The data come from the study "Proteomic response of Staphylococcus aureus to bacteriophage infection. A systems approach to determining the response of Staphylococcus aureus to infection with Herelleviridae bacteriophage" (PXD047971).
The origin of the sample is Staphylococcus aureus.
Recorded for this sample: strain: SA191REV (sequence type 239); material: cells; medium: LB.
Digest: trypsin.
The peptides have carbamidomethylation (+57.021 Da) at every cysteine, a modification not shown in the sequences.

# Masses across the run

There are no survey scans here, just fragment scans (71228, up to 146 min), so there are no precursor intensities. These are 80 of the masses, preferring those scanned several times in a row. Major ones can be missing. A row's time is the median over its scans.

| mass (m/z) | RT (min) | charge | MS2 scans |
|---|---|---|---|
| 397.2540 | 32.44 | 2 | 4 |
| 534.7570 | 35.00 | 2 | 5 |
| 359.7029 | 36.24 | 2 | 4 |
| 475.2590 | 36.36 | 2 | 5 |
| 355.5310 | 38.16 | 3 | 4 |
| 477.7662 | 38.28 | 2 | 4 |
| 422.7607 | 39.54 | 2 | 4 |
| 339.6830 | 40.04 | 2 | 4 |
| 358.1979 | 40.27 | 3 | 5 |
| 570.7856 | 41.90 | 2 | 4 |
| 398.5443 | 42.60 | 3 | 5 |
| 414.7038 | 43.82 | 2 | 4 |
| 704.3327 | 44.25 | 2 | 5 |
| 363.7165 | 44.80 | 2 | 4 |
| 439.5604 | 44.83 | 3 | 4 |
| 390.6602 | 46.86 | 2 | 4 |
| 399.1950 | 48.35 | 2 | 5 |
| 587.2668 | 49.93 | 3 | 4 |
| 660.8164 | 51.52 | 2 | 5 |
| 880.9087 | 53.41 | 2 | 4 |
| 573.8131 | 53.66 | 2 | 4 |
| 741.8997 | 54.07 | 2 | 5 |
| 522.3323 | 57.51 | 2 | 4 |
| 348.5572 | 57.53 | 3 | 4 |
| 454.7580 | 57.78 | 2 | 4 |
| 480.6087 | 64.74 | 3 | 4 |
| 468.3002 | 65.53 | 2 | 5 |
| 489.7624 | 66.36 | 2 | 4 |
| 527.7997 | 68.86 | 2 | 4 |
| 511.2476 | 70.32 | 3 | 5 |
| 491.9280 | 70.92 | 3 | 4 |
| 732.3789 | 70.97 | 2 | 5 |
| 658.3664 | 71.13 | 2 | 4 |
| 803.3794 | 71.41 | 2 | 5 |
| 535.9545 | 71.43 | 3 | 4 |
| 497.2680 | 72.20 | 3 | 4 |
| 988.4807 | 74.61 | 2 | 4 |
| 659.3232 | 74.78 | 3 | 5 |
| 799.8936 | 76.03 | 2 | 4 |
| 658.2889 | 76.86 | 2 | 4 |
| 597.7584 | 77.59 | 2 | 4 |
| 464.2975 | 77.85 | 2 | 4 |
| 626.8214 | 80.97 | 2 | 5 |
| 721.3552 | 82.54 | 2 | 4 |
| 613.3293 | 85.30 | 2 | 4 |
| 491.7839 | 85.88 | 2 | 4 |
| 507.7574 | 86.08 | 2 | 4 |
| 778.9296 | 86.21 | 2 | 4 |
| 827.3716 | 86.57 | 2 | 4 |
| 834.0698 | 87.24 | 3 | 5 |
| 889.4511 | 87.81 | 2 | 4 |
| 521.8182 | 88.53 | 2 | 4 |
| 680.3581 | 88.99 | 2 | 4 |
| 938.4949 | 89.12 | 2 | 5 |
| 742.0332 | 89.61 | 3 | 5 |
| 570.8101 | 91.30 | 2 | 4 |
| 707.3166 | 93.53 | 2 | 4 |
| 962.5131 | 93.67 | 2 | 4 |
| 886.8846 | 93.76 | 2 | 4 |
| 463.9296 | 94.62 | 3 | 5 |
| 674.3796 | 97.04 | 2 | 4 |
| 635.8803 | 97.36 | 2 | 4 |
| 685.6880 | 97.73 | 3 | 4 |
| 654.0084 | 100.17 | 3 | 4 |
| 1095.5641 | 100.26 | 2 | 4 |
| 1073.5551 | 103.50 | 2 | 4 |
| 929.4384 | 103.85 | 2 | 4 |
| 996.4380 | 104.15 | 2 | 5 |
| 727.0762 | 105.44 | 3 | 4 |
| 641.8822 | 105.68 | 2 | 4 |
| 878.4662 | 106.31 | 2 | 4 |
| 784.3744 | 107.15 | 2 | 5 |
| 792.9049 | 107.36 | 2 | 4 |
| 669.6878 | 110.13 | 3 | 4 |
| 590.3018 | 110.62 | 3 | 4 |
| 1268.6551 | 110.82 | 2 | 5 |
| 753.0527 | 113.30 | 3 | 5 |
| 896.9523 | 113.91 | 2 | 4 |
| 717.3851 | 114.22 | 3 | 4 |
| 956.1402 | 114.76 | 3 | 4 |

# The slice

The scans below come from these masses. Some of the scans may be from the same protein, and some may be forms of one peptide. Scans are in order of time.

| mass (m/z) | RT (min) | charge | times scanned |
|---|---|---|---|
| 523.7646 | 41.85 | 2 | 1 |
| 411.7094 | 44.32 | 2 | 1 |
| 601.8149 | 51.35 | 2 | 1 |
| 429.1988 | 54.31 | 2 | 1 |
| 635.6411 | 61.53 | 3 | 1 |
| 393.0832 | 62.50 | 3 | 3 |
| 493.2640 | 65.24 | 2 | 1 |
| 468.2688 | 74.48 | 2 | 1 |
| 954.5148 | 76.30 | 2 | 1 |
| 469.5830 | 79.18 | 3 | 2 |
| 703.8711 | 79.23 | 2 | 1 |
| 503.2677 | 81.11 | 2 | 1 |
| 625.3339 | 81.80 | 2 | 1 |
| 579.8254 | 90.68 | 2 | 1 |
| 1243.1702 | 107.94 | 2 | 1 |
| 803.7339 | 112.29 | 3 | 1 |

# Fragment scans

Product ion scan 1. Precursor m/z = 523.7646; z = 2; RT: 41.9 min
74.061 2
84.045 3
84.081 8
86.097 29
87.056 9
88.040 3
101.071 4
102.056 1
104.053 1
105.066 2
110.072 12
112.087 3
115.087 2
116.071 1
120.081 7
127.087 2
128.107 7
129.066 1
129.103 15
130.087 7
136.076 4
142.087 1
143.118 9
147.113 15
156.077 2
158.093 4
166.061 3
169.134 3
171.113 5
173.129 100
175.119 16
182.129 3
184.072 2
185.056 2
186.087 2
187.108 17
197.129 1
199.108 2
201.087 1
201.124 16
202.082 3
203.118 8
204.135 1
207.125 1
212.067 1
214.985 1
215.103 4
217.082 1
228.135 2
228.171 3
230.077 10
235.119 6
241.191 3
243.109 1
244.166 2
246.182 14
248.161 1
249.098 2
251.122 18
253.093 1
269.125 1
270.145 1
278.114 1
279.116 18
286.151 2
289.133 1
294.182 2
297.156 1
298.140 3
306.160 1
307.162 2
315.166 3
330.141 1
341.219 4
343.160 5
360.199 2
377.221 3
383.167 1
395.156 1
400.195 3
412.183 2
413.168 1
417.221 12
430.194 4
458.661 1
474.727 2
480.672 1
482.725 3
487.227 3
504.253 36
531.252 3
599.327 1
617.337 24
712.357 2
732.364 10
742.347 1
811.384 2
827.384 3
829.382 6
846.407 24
Matches:
  SINDLSGGQR (confident, 99%)
Source protein: ABC transporter ATP-binding protein (G0Z31_00925, A0AAP7EL89)
Fragment annotation: y1 at 175.12; y3 at 360.20; y4 at 417.22; y5 at 504.25; y6 at 617.34; y7 at 732.36; y8 at 846.41; b2 at 201.12; b3 at 315.17; b4 at 430.19; y1-NH3 at 158.09; y2-NH3 at 286.15; y4-NH3 at 400.20; y5-NH3 at 487.23; y6-H2O at 599.33; y8-NH3 at 829.38; b3-H2O at 297.16; b3-NH3 at 298.14; b4-H2O at 412.18; b4-NH3 at 413.17; a2 at 173.13; internal-SGG-H2O at 184.07; internal-GQ at 186.09; internal-SGG at 202.08; internal-IN at 228.14; internal-ND at 230.08; internal-GGQ at 243.11; internal-SGGQ at 330.14; internal-IND at 343.16; immonium Q-NH3 at 84.05; immonium L/I at 86.10; immonium N at 87.06; immonium D at 88.04; immonium Q at 101.07; immonium R-NH3 at 112.09

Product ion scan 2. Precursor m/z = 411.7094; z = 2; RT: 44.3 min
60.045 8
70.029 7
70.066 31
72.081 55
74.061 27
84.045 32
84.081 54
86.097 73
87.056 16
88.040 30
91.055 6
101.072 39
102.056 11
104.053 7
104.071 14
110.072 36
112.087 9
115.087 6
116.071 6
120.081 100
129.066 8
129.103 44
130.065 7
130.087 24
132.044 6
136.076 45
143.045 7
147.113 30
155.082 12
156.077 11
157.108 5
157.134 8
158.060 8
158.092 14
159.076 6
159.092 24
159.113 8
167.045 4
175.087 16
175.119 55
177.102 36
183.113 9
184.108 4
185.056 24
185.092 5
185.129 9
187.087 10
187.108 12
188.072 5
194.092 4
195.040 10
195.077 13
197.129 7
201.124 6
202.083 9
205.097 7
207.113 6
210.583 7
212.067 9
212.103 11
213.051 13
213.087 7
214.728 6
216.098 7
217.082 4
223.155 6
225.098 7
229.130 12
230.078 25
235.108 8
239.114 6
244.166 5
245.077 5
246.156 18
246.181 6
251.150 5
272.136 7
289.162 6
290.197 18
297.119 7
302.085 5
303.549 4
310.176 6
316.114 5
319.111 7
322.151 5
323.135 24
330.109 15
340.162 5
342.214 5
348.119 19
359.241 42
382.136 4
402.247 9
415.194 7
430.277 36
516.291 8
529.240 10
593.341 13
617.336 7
Matches:
  DNYALAR (fairly confident, 90%)
Source protein: FMN-dependent NADPH-azoreductase (TMSFP482_05510, A0A5S9C3E2)
Fragment annotation: y1 at 175.12; y2 at 246.16; y3 at 359.24; y4 at 430.28; y5 at 593.34; b2 at 230.08; y1-H2O at 157.11; y1-NH3 at 158.09; y2-NH3 at 229.13; y3-NH3 at 342.21; b2-H2O at 212.07; b2-NH3 at 213.05; a1 at 88.04; a2 at 202.08; immonium L/I at 86.10; immonium N at 87.06; immonium R-NH3 at 112.09; immonium Y at 136.08

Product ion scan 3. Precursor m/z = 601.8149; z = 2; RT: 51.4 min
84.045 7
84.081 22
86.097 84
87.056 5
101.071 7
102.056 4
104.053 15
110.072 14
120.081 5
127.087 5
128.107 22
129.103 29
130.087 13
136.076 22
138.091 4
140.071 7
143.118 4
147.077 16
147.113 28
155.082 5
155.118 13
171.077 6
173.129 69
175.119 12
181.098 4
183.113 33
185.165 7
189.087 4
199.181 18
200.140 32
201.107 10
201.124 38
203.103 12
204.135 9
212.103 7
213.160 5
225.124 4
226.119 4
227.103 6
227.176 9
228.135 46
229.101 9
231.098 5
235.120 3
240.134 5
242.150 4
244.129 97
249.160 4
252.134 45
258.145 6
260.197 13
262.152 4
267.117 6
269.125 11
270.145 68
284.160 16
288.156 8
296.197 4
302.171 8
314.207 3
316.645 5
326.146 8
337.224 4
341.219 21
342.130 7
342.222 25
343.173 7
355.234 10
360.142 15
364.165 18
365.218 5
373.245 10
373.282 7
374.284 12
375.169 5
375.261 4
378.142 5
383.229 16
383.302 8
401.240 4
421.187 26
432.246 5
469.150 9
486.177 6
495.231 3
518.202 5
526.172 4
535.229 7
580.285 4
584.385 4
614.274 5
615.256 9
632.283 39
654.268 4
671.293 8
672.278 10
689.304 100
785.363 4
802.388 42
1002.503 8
Matches:
  VTSIIGPNGCGK (confident, 99%)
Source protein: ABC transporter ATP-binding protein (G0Z31_00925, A0AAP7EL89)
Fragment annotation: y1 at 147.11; y2 at 204.14; y3 at 364.17; y4 at 421.19; y5 at 535.23; y6 at 632.28; y6++ at 316.65; y7 at 689.30; y8 at 802.39; y10 at 1002.50; b2 at 201.12; b3 at 288.16; b4 at 401.24; y1-H2O at 129.10; y1-NH3 at 130.09; y5-NH3 at 518.20; y6-NH3 at 615.26; y7-NH3 at 672.28; y8-NH3 at 785.36; b2-H2O at 183.11; b3-H2O at 270.15; b4-H2O at 383.23; a2 at 173.13; a4 at 373.25; internal-GP-CO at 127.09; internal-GP at 155.08; internal-TS-H2O at 171.08; internal-TS at 189.09; internal-II-CO at 199.18; internal-PN at 212.10; internal-II at 227.18; internal-GPN at 269.13; internal-TSI-H2O at 284.16; internal-SII-H2O at 296.20; internal-TSI at 302.17; internal-SII at 314.21; internal-GPNG at 326.15; internal-PNGCG at 486.18; immonium K-NH3 at 84.08; immonium L/I at 86.10; immonium N at 87.06

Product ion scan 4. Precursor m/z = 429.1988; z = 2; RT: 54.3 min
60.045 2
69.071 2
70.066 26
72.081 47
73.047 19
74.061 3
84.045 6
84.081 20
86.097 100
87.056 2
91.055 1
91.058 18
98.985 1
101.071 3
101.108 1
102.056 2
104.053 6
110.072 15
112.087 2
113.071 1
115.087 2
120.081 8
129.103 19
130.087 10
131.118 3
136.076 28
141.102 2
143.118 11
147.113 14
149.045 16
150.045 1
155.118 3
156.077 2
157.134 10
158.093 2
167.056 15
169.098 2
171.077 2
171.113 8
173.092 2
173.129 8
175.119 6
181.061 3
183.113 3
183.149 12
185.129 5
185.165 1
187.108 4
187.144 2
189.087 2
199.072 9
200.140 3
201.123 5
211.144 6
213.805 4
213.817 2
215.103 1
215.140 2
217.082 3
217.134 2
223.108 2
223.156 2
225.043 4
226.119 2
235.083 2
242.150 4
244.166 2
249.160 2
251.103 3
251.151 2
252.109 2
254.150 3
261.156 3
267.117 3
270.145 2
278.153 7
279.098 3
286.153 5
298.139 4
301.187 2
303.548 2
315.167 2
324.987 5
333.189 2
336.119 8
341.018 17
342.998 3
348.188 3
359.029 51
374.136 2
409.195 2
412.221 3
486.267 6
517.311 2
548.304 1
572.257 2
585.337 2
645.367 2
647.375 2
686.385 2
Matches:
  LGDYMMK (fairly confident, 95%)
Source protein: GTPase Era (era, P64084)
Fragment annotation: y1 at 147.11; y2 at 278.15; y3 at 409.20; y4 at 572.26; b2 at 171.11; y1-H2O at 129.10; y1-NH3 at 130.09; a2 at 143.12; internal-GDY at 336.12; immonium K-NH3 at 84.08; immonium L/I at 86.10; immonium K at 101.11; immonium M at 104.05; immonium Y at 136.08

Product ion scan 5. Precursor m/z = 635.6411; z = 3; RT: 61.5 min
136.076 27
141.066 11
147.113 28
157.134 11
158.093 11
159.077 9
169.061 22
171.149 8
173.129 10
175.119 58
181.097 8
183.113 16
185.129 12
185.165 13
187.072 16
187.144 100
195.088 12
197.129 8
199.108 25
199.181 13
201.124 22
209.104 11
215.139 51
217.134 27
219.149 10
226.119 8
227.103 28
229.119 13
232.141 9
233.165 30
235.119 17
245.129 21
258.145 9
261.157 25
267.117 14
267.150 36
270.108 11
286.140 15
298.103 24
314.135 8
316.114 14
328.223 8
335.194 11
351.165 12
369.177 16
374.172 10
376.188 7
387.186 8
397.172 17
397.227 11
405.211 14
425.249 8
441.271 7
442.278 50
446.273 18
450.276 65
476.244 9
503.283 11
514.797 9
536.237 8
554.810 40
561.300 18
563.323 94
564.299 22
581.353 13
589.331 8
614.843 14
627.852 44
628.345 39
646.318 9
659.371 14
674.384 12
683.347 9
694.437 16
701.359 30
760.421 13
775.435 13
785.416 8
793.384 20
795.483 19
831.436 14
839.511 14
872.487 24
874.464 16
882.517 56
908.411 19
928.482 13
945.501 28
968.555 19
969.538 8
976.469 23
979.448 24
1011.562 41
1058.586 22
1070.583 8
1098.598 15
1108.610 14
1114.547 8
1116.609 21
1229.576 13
Matches:
  EGEVFLDGENIHTQSTK at M+1 (fairly confident, 90%)
Source protein: ABC transporter ATP-binding protein (G0Z31_00925, A0AAP7EL89)
Fragment annotation: y1 at 147.11; y3 at 335.19; y5 at 564.30; y6 at 701.36; y8 at 928.48; y10 at 1114.55; y11 at 1229.58; b2 at 187.07; b3 at 316.11; y6-H2O at 683.35; b2-H2O at 169.06; b3-H2O at 298.10; b4-H2O at 397.17; a2 at 159.08

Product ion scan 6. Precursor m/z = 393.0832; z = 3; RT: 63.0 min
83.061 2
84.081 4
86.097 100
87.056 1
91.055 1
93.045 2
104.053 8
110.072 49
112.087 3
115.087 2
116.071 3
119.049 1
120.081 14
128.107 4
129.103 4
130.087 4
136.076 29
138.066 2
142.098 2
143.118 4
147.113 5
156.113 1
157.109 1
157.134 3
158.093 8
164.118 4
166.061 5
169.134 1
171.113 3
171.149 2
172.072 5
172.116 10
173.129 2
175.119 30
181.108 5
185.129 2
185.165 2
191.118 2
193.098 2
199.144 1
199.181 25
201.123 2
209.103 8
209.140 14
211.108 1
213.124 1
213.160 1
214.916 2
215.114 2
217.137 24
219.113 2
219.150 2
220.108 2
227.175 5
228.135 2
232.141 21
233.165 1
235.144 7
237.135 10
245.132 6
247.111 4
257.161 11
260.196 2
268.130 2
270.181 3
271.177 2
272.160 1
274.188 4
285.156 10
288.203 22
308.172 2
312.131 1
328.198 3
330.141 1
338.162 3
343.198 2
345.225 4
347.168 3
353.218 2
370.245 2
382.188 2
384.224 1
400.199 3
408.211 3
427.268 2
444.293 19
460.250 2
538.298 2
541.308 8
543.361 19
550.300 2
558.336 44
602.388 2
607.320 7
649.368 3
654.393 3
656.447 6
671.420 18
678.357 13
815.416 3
Matches: unassigned
A peptide near this m/z would explain some peaks: VYVHAFLDGR, charge 3, m/z 392.88; its peaks: y1 at 175.12; y2 at 232.14; y3 at 347.17; y4 at 460.25; y5 at 607.32; y6 at 678.36; y7 at 815.42

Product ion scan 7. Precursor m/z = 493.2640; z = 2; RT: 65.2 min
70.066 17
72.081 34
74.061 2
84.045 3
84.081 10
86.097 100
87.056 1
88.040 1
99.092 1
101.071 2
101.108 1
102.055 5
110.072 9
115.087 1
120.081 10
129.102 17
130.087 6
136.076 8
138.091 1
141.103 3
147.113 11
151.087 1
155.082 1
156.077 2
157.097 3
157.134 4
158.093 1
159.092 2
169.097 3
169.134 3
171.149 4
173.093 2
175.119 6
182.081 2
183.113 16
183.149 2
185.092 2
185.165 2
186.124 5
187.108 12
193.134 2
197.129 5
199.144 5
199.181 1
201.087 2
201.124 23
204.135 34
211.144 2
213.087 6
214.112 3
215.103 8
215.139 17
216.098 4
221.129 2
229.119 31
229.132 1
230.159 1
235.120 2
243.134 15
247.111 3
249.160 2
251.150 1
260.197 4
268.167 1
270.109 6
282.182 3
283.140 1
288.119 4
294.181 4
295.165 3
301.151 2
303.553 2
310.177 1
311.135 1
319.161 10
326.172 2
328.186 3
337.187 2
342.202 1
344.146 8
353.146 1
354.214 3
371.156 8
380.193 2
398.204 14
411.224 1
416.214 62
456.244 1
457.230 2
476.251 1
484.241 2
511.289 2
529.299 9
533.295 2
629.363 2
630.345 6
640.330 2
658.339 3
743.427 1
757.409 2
Matches:
  LDVEIPDGK (confident, 99%)
Source protein: ABC transporter ATP-binding protein (G0Z31_00925, A0AAP7EL89)
Fragment annotation: y1 at 147.11; y2 at 204.14; y3 at 319.16; y4 at 416.21; y5 at 529.30; y6 at 658.34; y7 at 757.41; b2 at 229.12; b3 at 328.19; b4 at 457.23; y1-H2O at 129.10; y1-NH3 at 130.09; y2-H2O at 186.12; y2-NH3 at 187.11; y3-H2O at 301.15; y4-H2O at 398.20; y5-H2O at 511.29; y6-H2O at 640.33; b3-H2O at 310.18; a2 at 201.12; internal-IP-CO at 183.15; internal-PD-CO at 185.09; internal-IP at 211.14; internal-PD at 213.09; internal-DV at 215.10; internal-EI-CO at 215.14; internal-EI at 243.13; internal-PDG at 270.11; internal-IPD at 326.17; internal-VEI at 342.20; internal-DVE at 344.15; immonium P at 70.07; immonium V at 72.08; immonium E-H2O at 84.05; immonium K-NH3 at 84.08; immonium L/I at 86.10; immonium D at 88.04; immonium K at 101.11; immonium E at 102.06

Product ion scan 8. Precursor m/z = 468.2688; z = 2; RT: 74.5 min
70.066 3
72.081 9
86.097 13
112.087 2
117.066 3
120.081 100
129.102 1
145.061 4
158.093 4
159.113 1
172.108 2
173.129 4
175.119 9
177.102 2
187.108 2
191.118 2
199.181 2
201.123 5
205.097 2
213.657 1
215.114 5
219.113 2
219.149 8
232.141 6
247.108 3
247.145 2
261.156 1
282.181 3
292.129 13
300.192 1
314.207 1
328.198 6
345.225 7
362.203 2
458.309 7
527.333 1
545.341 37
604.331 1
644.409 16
Matches:
  SGFVSIIGR (confident, 99%)
Source protein: GTPase Era (era, P64084)
Fragment annotation: y1 at 175.12; y2 at 232.14; y3 at 345.23; y4 at 458.31; y5 at 545.34; y6 at 644.41; b2 at 145.06; b3 at 292.13; y1-NH3 at 158.09; y2-NH3 at 215.11; y3-NH3 at 328.20; y5-H2O at 527.33; a2 at 117.07; internal-VS-CO at 159.11; internal-SI-CO at 173.13; internal-GF-CO at 177.10; internal-VS at 187.11; internal-SI at 201.12; internal-GF at 205.10; internal-FV-CO at 219.15; internal-FV at 247.15; internal-VSI-H2O at 282.18; internal-VSI at 300.19; internal-SII at 314.21; immonium V at 72.08; immonium L/I at 86.10; immonium R-NH3 at 112.09; immonium F at 120.08

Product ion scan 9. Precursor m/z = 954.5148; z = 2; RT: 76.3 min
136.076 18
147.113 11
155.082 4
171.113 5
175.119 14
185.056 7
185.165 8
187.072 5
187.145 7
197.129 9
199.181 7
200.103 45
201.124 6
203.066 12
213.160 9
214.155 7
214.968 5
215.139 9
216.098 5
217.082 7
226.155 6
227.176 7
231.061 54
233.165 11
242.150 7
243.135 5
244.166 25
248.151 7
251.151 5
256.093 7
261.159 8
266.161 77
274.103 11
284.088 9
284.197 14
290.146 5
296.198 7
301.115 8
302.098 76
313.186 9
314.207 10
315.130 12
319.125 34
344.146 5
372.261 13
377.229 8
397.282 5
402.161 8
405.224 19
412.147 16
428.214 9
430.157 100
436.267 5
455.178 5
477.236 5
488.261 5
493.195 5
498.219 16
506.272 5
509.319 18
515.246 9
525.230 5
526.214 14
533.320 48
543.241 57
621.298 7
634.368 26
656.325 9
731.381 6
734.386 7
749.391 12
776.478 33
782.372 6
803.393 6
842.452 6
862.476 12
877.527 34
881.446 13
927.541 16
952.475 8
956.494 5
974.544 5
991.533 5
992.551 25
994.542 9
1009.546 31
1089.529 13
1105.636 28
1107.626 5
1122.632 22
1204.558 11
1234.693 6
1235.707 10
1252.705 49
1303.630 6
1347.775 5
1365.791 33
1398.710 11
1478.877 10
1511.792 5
Matches:
  DDAQIIFIDTPGIHKPK (confident, 99%)
Source protein: GTPase Era (era, P64084)
Fragment annotation: y1 at 147.11; y2 at 244.17; y3 at 372.26; y4 at 509.32; y7 at 776.48; y8 at 877.53; y9 at 992.55; y10 at 1105.64; y11 at 1252.71; y12 at 1365.79; y13 at 1478.88; b2 at 231.06; b3 at 302.10; b4 at 430.16; b5 at 543.24; b6 at 656.33; b7 at 803.39; y2-H2O at 226.16; y9-H2O at 974.54; y11-H2O at 1234.69; y12-H2O at 1347.78; b3-H2O at 284.09; b4-H2O at 412.15; b5-H2O at 525.23; b5-NH3 at 526.21; a2 at 203.07; a3 at 274.10; a4 at 402.16; a5 at 515.25; internal-PG at 155.08; internal-GI at 171.11; internal-DA at 187.07; internal-II-CO at 199.18; internal-AQ at 200.10; internal-QI-CO at 214.16; internal-DT at 217.08; internal-II at 227.18; internal-IF-CO at 233.17; internal-QI at 242.15; internal-IH at 251.15; internal-IF at 261.16; internal-HK at 266.16; internal-AQI at 313.19; internal-DAQ at 315.13; internal-PGIH at 405.22; internal-DAQI at 428.21; internal-GIHK at 436.27; internal-FIDT at 477.24; internal-PGIHK at 533.32

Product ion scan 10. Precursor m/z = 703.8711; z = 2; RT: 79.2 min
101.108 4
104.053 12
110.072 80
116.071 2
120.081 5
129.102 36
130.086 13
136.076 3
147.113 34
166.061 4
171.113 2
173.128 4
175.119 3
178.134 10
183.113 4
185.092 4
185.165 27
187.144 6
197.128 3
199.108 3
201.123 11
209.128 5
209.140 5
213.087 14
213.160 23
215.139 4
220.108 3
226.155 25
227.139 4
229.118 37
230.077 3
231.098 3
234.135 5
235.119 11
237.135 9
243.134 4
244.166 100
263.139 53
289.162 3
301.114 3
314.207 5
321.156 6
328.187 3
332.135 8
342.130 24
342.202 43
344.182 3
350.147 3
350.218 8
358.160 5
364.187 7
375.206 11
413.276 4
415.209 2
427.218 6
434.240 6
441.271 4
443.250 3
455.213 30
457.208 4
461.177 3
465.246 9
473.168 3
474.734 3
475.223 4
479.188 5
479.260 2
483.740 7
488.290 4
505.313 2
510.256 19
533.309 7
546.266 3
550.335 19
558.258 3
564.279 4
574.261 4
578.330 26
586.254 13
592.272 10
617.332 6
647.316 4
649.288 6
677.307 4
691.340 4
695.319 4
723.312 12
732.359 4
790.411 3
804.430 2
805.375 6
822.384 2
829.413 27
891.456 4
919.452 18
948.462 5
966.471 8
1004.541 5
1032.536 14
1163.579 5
Matches:
  IDLVHPDELMPK (confident, 99%)
Source protein: GTPase Era (era, P64084)
Fragment annotation: y1 at 147.11; y2 at 244.17; y3 at 375.21; y4 at 488.29; y5 at 617.33; y6 at 732.36; y7 at 829.41; y7++ at 415.21; y8 at 966.47; y8++ at 483.74; b2 at 229.12; b3 at 342.20; b4 at 441.27; b5 at 578.33; b7 at 790.41; b8 at 919.45; b9 at 1032.54; b10 at 1163.58; y1-H2O at 129.10; y1-NH3 at 130.09; y2-H2O at 226.16; y2-NH3 at 227.14; y8-H2O at 948.46; y8-H2O++ at 474.73; y8-NH3++ at 475.22; a2 at 201.12; a3 at 314.21; a4 at 413.28; a5 at 550.34; a8 at 891.46; a9 at 1004.54; internal-PD-CO at 185.09; internal-LV-CO at 185.17; internal-VH-CO at 209.14; internal-PD at 213.09; internal-LV at 213.16; internal-EL-CO at 215.14; internal-HP at 235.12; internal-VH at 237.14; internal-EL at 243.13; internal-DLV at 328.19; internal-PDE at 342.13; internal-HPD at 350.15; internal-LVH at 350.22; internal-DEL at 358.16; internal-PDEL at 455.21; internal-DLVH at 465.25; internal-HPDE at 479.19; internal-PDELM at 586.25; immonium K at 101.11; immonium M at 104.05; immonium H at 110.07

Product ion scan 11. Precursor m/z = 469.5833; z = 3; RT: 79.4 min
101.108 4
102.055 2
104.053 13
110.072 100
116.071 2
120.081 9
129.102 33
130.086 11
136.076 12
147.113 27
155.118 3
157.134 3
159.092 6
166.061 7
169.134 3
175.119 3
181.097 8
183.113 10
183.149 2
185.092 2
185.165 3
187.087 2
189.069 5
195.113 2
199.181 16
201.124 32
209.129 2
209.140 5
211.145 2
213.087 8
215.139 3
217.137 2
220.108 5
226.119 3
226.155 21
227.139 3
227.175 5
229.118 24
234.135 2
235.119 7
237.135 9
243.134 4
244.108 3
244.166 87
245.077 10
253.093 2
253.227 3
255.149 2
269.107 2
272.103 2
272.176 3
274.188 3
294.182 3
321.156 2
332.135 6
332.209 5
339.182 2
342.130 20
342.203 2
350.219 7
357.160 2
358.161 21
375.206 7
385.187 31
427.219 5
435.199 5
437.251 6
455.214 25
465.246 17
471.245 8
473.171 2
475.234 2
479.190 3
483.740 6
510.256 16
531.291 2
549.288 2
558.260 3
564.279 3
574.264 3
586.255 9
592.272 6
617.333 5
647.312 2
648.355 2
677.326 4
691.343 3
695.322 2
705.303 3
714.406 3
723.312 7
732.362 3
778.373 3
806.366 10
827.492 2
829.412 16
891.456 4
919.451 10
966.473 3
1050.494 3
The same neutral mass as scan 10, in a different charge state and at about the same time. Shared peaks include scan 10's y1, y2, y3, y5, y6, y7, y8 and y8++.
Matches:
  IDLVHPDELMPK (confident, 99%)
Source protein: GTPase Era (era, P64084)
Fragment annotation: y1 at 147.11; y2 at 244.17; y3 at 375.21; y5 at 617.33; y6 at 732.36; y7 at 829.41; y8 at 966.47; y8++ at 483.74; b2 at 229.12; b3 at 342.20; b8 at 919.45; y1-H2O at 129.10; y1-NH3 at 130.09; y2-H2O at 226.16; y2-NH3 at 227.14; a2 at 201.12; a8 at 891.46; internal-PD-CO at 185.09; internal-VH-CO at 209.14; internal-PD at 213.09; internal-EL-CO at 215.14; internal-HP at 235.12; internal-VH at 237.14; internal-EL at 243.13; internal-DE at 245.08; internal-PDE at 342.13; internal-LVH at 350.22; internal-DEL at 358.16; internal-PDEL at 455.21; internal-DLVH at 465.25; internal-HPDE at 479.19; internal-PDELM at 586.26; immonium K at 101.11; immonium E at 102.06; immonium M at 104.05; immonium H at 110.07

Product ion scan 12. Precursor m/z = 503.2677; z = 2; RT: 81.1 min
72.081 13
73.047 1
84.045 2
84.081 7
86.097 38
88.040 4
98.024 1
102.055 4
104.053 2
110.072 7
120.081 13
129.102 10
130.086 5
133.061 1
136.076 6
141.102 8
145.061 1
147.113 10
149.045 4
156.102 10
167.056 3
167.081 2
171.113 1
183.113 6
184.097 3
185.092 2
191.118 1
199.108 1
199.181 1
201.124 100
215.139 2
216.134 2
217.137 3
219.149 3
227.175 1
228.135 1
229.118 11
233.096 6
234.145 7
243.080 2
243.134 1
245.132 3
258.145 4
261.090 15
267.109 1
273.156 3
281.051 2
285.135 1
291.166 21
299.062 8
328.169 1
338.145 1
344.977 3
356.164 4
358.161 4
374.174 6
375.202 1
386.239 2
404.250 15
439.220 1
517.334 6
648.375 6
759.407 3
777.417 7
Matches:
  DIEMLLGSK (confident, 99%)
Source protein: GTPase Era (era, P64084)
Fragment annotation: y1 at 147.11; y2 at 234.15; y3 at 291.17; y4 at 404.25; y5 at 517.33; y6 at 648.38; y7 at 777.42; b2 at 229.12; b3 at 358.16; y1-H2O at 129.10; y1-NH3 at 130.09; y2-H2O at 216.13; y3-H2O at 273.16; y4-H2O at 386.24; y7-H2O at 759.41; a1 at 88.04; a2 at 201.12; internal-GS at 145.06; internal-LG at 171.11; internal-LL-CO at 199.18; internal-IE-CO at 215.14; internal-ML-CO at 217.14; internal-LL at 227.18; internal-EM-CO at 233.10; internal-EM-H2O at 243.08; internal-IE at 243.13; internal-ML at 245.13; internal-LGS at 258.15; internal-EM at 261.09; internal-IEM-H2O at 356.16; internal-IEM at 374.17; immonium E-H2O at 84.05; immonium K-NH3 at 84.08; immonium L/I at 86.10; immonium E at 102.06; immonium M at 104.05

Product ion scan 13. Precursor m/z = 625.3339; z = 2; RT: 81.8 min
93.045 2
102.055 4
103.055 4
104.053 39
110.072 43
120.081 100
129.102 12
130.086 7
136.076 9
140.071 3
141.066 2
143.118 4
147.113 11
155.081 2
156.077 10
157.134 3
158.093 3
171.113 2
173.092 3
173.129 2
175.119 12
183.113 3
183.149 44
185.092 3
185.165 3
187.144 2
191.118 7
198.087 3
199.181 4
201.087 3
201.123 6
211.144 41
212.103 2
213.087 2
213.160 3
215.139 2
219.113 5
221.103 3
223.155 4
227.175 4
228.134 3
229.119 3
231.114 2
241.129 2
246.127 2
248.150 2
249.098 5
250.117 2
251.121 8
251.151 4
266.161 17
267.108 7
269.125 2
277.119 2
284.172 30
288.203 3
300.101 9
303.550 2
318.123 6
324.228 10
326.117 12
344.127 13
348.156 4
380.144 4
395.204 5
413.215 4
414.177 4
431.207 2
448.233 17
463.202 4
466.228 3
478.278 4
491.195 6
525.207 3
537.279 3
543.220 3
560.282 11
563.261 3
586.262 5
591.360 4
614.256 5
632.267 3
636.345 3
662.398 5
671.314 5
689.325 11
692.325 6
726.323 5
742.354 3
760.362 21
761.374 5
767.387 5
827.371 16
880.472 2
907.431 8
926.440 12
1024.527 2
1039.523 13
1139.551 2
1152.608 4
Matches:
  PLLVTYDLCR (confident, 99%)
Source protein: ABC transporter ATP-binding protein (G0Z31_00925, A0AAP7EL89)
Fragment annotation: y1 at 175.12; y3 at 448.23; y4 at 563.26; y5 at 726.32; y6 at 827.37; y7 at 926.44; y8 at 1039.52; y9 at 1152.61; b2 at 211.14; b3 at 324.23; y1-NH3 at 158.09; y2-NH3 at 318.12; y3-NH3 at 431.21; a2 at 183.15; internal-TYD at 380.14; immonium Y at 136.08

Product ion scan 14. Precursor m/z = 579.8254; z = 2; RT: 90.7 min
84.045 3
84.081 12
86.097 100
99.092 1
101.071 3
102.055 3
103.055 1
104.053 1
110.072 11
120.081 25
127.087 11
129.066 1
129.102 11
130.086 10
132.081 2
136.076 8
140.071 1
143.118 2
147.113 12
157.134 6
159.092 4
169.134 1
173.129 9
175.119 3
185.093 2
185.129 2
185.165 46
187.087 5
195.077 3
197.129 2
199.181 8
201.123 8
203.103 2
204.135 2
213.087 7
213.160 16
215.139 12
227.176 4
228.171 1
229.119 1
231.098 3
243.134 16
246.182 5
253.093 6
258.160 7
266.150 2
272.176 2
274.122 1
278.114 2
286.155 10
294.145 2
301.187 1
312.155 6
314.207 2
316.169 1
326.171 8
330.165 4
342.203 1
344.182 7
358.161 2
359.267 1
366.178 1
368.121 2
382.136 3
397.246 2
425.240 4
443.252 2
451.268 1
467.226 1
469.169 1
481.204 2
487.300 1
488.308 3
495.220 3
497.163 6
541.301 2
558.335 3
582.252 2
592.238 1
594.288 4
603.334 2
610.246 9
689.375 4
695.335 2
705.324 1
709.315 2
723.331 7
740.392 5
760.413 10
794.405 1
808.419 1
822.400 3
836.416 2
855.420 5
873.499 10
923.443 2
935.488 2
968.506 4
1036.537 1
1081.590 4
Matches:
  VWIAMALAQR (confident, 99%)
Source protein: ABC transporter ATP-binding protein (G0Z31_00925, A0AAP7EL89)
Fragment annotation: y1 at 175.12; y4 at 487.30; y5 at 558.34; y6 at 689.38; y7 at 760.41; y8 at 873.50; b2 at 286.16; a2 at 258.16; internal-AMA at 274.12; internal-IAM at 316.17; immonium Q-NH3 at 84.05; immonium L/I at 86.10; immonium Q at 101.07; immonium M at 104.05; immonium W at 159.09
Likely also present: VIIETVLLDHDEIVK, charge 3, m/z 579.33; its peaks: y1 at 147.11; b2 at 213.16; y2 at 246.18; y3 at 359.27; y4 at 488.31; y5 at 603.33; y6 at 740.39; y7 at 855.42; y8 at 968.51; y9 at 1081.59

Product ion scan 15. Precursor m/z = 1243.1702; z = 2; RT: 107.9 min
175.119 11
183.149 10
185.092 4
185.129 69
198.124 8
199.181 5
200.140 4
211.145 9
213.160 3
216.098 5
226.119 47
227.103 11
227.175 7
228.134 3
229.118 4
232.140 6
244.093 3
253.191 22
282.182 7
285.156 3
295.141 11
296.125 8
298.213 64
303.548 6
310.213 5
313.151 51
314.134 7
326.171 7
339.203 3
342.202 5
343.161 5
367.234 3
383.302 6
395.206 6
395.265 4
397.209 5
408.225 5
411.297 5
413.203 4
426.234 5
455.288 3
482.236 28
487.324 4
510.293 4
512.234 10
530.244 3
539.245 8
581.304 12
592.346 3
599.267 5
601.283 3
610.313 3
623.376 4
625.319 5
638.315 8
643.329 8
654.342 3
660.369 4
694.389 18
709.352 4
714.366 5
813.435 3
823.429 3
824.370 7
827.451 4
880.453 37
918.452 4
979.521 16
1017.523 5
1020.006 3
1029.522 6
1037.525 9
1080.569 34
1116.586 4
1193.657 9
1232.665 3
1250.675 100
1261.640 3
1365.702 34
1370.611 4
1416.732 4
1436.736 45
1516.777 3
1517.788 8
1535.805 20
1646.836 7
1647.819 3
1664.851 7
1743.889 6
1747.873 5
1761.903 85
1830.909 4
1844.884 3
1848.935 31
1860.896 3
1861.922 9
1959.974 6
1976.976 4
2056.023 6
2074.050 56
Matches:
  IAILPQSPEVADGLTVGELVSYGR at M+1 (confident, 99%)
Source protein: ABC transporter ATP-binding protein (G0Z31_00925, A0AAP7EL89)
Fragment annotation: y1 at 175.12; y2 at 232.14; y3 at 395.21; y4 at 482.24; y5 at 581.30; y6 at 694.39; y7 at 823.43; y8 at 880.45; y9 at 979.52; y10 at 1080.57; y11 at 1193.66; y12 at 1250.68; y13 at 1365.70; y14 at 1436.74; y15 at 1535.81; y16 at 1664.85; y17 at 1761.90; y18 at 1848.94; y20 at 2074.05; y20++ at 1037.53; b2 at 185.13; b3 at 298.21; b4 at 411.30; y12-H2O at 1232.67; y15-H2O at 1517.79; y16-H2O at 1646.84; y16-NH3 at 1647.82; y17-H2O at 1743.89; y18-H2O at 1830.91; y19-NH3 at 1959.97; y20-H2O at 2056.02; a4 at 383.30; internal-LP-CO at 183.15; internal-SP at 185.09; internal-PQ-CO at 198.12; internal-IL-CO at 199.18; internal-LP at 211.15; internal-LV at 213.16; internal-QS at 216.10; internal-PQ at 226.12; internal-PE at 227.10; internal-IL at 227.18; internal-EV at 229.12; internal-ADG at 244.09; internal-PQS-H2O at 295.14; internal-SPE-H2O at 296.13; internal-PQS at 313.15; internal-SPE at 314.13; internal-PEV at 326.17; internal-LPQ at 339.20; internal-ELV at 342.20; internal-VADG at 343.16; internal-AILP at 395.27; internal-PEVA at 397.21; internal-SPEV at 413.20; internal-LPQS at 426.23; internal-PEVAD at 512.23; internal-PQSPE at 539.25; internal-PQSPEV at 638.32

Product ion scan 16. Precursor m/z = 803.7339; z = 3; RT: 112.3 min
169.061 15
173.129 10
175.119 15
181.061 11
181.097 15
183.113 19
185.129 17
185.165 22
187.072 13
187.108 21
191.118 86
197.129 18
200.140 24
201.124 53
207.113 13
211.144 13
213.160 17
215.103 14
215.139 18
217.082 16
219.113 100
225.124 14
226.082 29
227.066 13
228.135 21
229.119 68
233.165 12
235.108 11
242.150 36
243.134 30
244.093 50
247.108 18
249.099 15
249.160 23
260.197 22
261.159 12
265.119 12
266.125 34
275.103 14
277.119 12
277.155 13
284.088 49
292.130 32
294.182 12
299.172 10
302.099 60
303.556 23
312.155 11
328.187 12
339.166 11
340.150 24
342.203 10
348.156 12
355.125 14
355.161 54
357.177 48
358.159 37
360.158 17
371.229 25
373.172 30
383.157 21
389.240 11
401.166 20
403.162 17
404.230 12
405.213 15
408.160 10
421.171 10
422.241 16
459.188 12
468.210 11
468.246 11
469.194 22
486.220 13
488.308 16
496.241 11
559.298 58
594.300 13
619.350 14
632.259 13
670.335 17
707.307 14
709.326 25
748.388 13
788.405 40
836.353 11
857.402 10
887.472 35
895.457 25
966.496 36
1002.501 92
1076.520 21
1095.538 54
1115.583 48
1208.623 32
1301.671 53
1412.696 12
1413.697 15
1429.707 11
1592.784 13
Matches:
  FALQDLEYQWIDVTQHQFK (confident, 99%)
Source protein: FMN-dependent NADPH-azoreductase (TMSFP482_05510, A0A5S9C3E2)
Fragment annotation: y2 at 294.18; y3 at 422.24; y4 at 559.30; y6 at 788.41; y7 at 887.47; y8 at 1002.50; y9 at 1115.58; y10 at 1301.67; y12 at 1592.78; b2 at 219.11; y2-NH3 at 277.16; y3-H2O at 404.23; y3-NH3 at 405.21; y5-NH3 at 670.34; y11-NH3 at 1412.70; a2 at 191.12; internal-IDV at 328.19; internal-DLE-H2O at 340.15; internal-LQD at 357.18; internal-DLE at 358.16; internal-EYQ-H2O at 403.16; internal-EYQ at 421.17; internal-QDLE at 486.22; y11-NH3 isotope at 1413.70

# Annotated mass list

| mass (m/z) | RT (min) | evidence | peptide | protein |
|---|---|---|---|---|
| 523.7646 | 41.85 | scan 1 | SINDLSGGQR | ABC transporter ATP-binding protein (A0AAP7EL89) |
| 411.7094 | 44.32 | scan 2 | DNYALAR | FMN-dependent NADPH-azoreductase (A0A5S9C3E2) |
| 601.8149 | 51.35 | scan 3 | VTSIIGPNGCGK | ABC transporter ATP-binding protein (A0AAP7EL89) |
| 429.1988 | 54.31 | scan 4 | LGDYMMK | era |
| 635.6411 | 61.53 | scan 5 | EGEVFLDGENIHTQSTK at M+1 | ABC transporter ATP-binding protein (A0AAP7EL89) |
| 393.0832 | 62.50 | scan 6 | unknown | - |
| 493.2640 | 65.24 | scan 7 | LDVEIPDGK | ABC transporter ATP-binding protein (A0AAP7EL89) |
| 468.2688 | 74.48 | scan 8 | SGFVSIIGR | era |
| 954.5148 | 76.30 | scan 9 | DDAQIIFIDTPGIHKPK | era |
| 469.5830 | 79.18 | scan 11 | IDLVHPDELMPK | era |
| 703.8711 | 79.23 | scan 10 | IDLVHPDELMPK | era |
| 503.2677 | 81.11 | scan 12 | DIEMLLGSK | era |
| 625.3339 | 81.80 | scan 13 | PLLVTYDLCR | ABC transporter ATP-binding protein (A0AAP7EL89) |
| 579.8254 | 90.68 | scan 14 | VWIAMALAQR | ABC transporter ATP-binding protein (A0AAP7EL89) |
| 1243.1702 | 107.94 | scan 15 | IAILPQSPEVADGLTVGELVSYGR at M+1 | ABC transporter ATP-binding protein (A0AAP7EL89) |
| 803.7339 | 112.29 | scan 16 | FALQDLEYQWIDVTQHQFK | FMN-dependent NADPH-azoreductase (A0A5S9C3E2) |

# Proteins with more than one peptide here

- Scans 1, 3, 5, 7, 13, 14 and 15: 7 peptides of ABC transporter ATP-binding protein (G0Z31_00925, A0AAP7EL89). These scans cover residues 22-42, 57-73, 79-102, 136-145, 148-157 and 252-261 of its 265 residues.
- Scans 2 and 16: 2 peptides of FMN-dependent NADPH-azoreductase (TMSFP482_05510, A0A5S9C3E2). These scans cover residues 21-39 and 163-169 of its 178 residues.
- Scans 4, 8, 9, 10, 11 and 12: 5 peptides of GTPase Era (era, P64084). These scans cover residues 6-14, 52-68, 71-77, 124-135 and 261-269 of its 299 residues.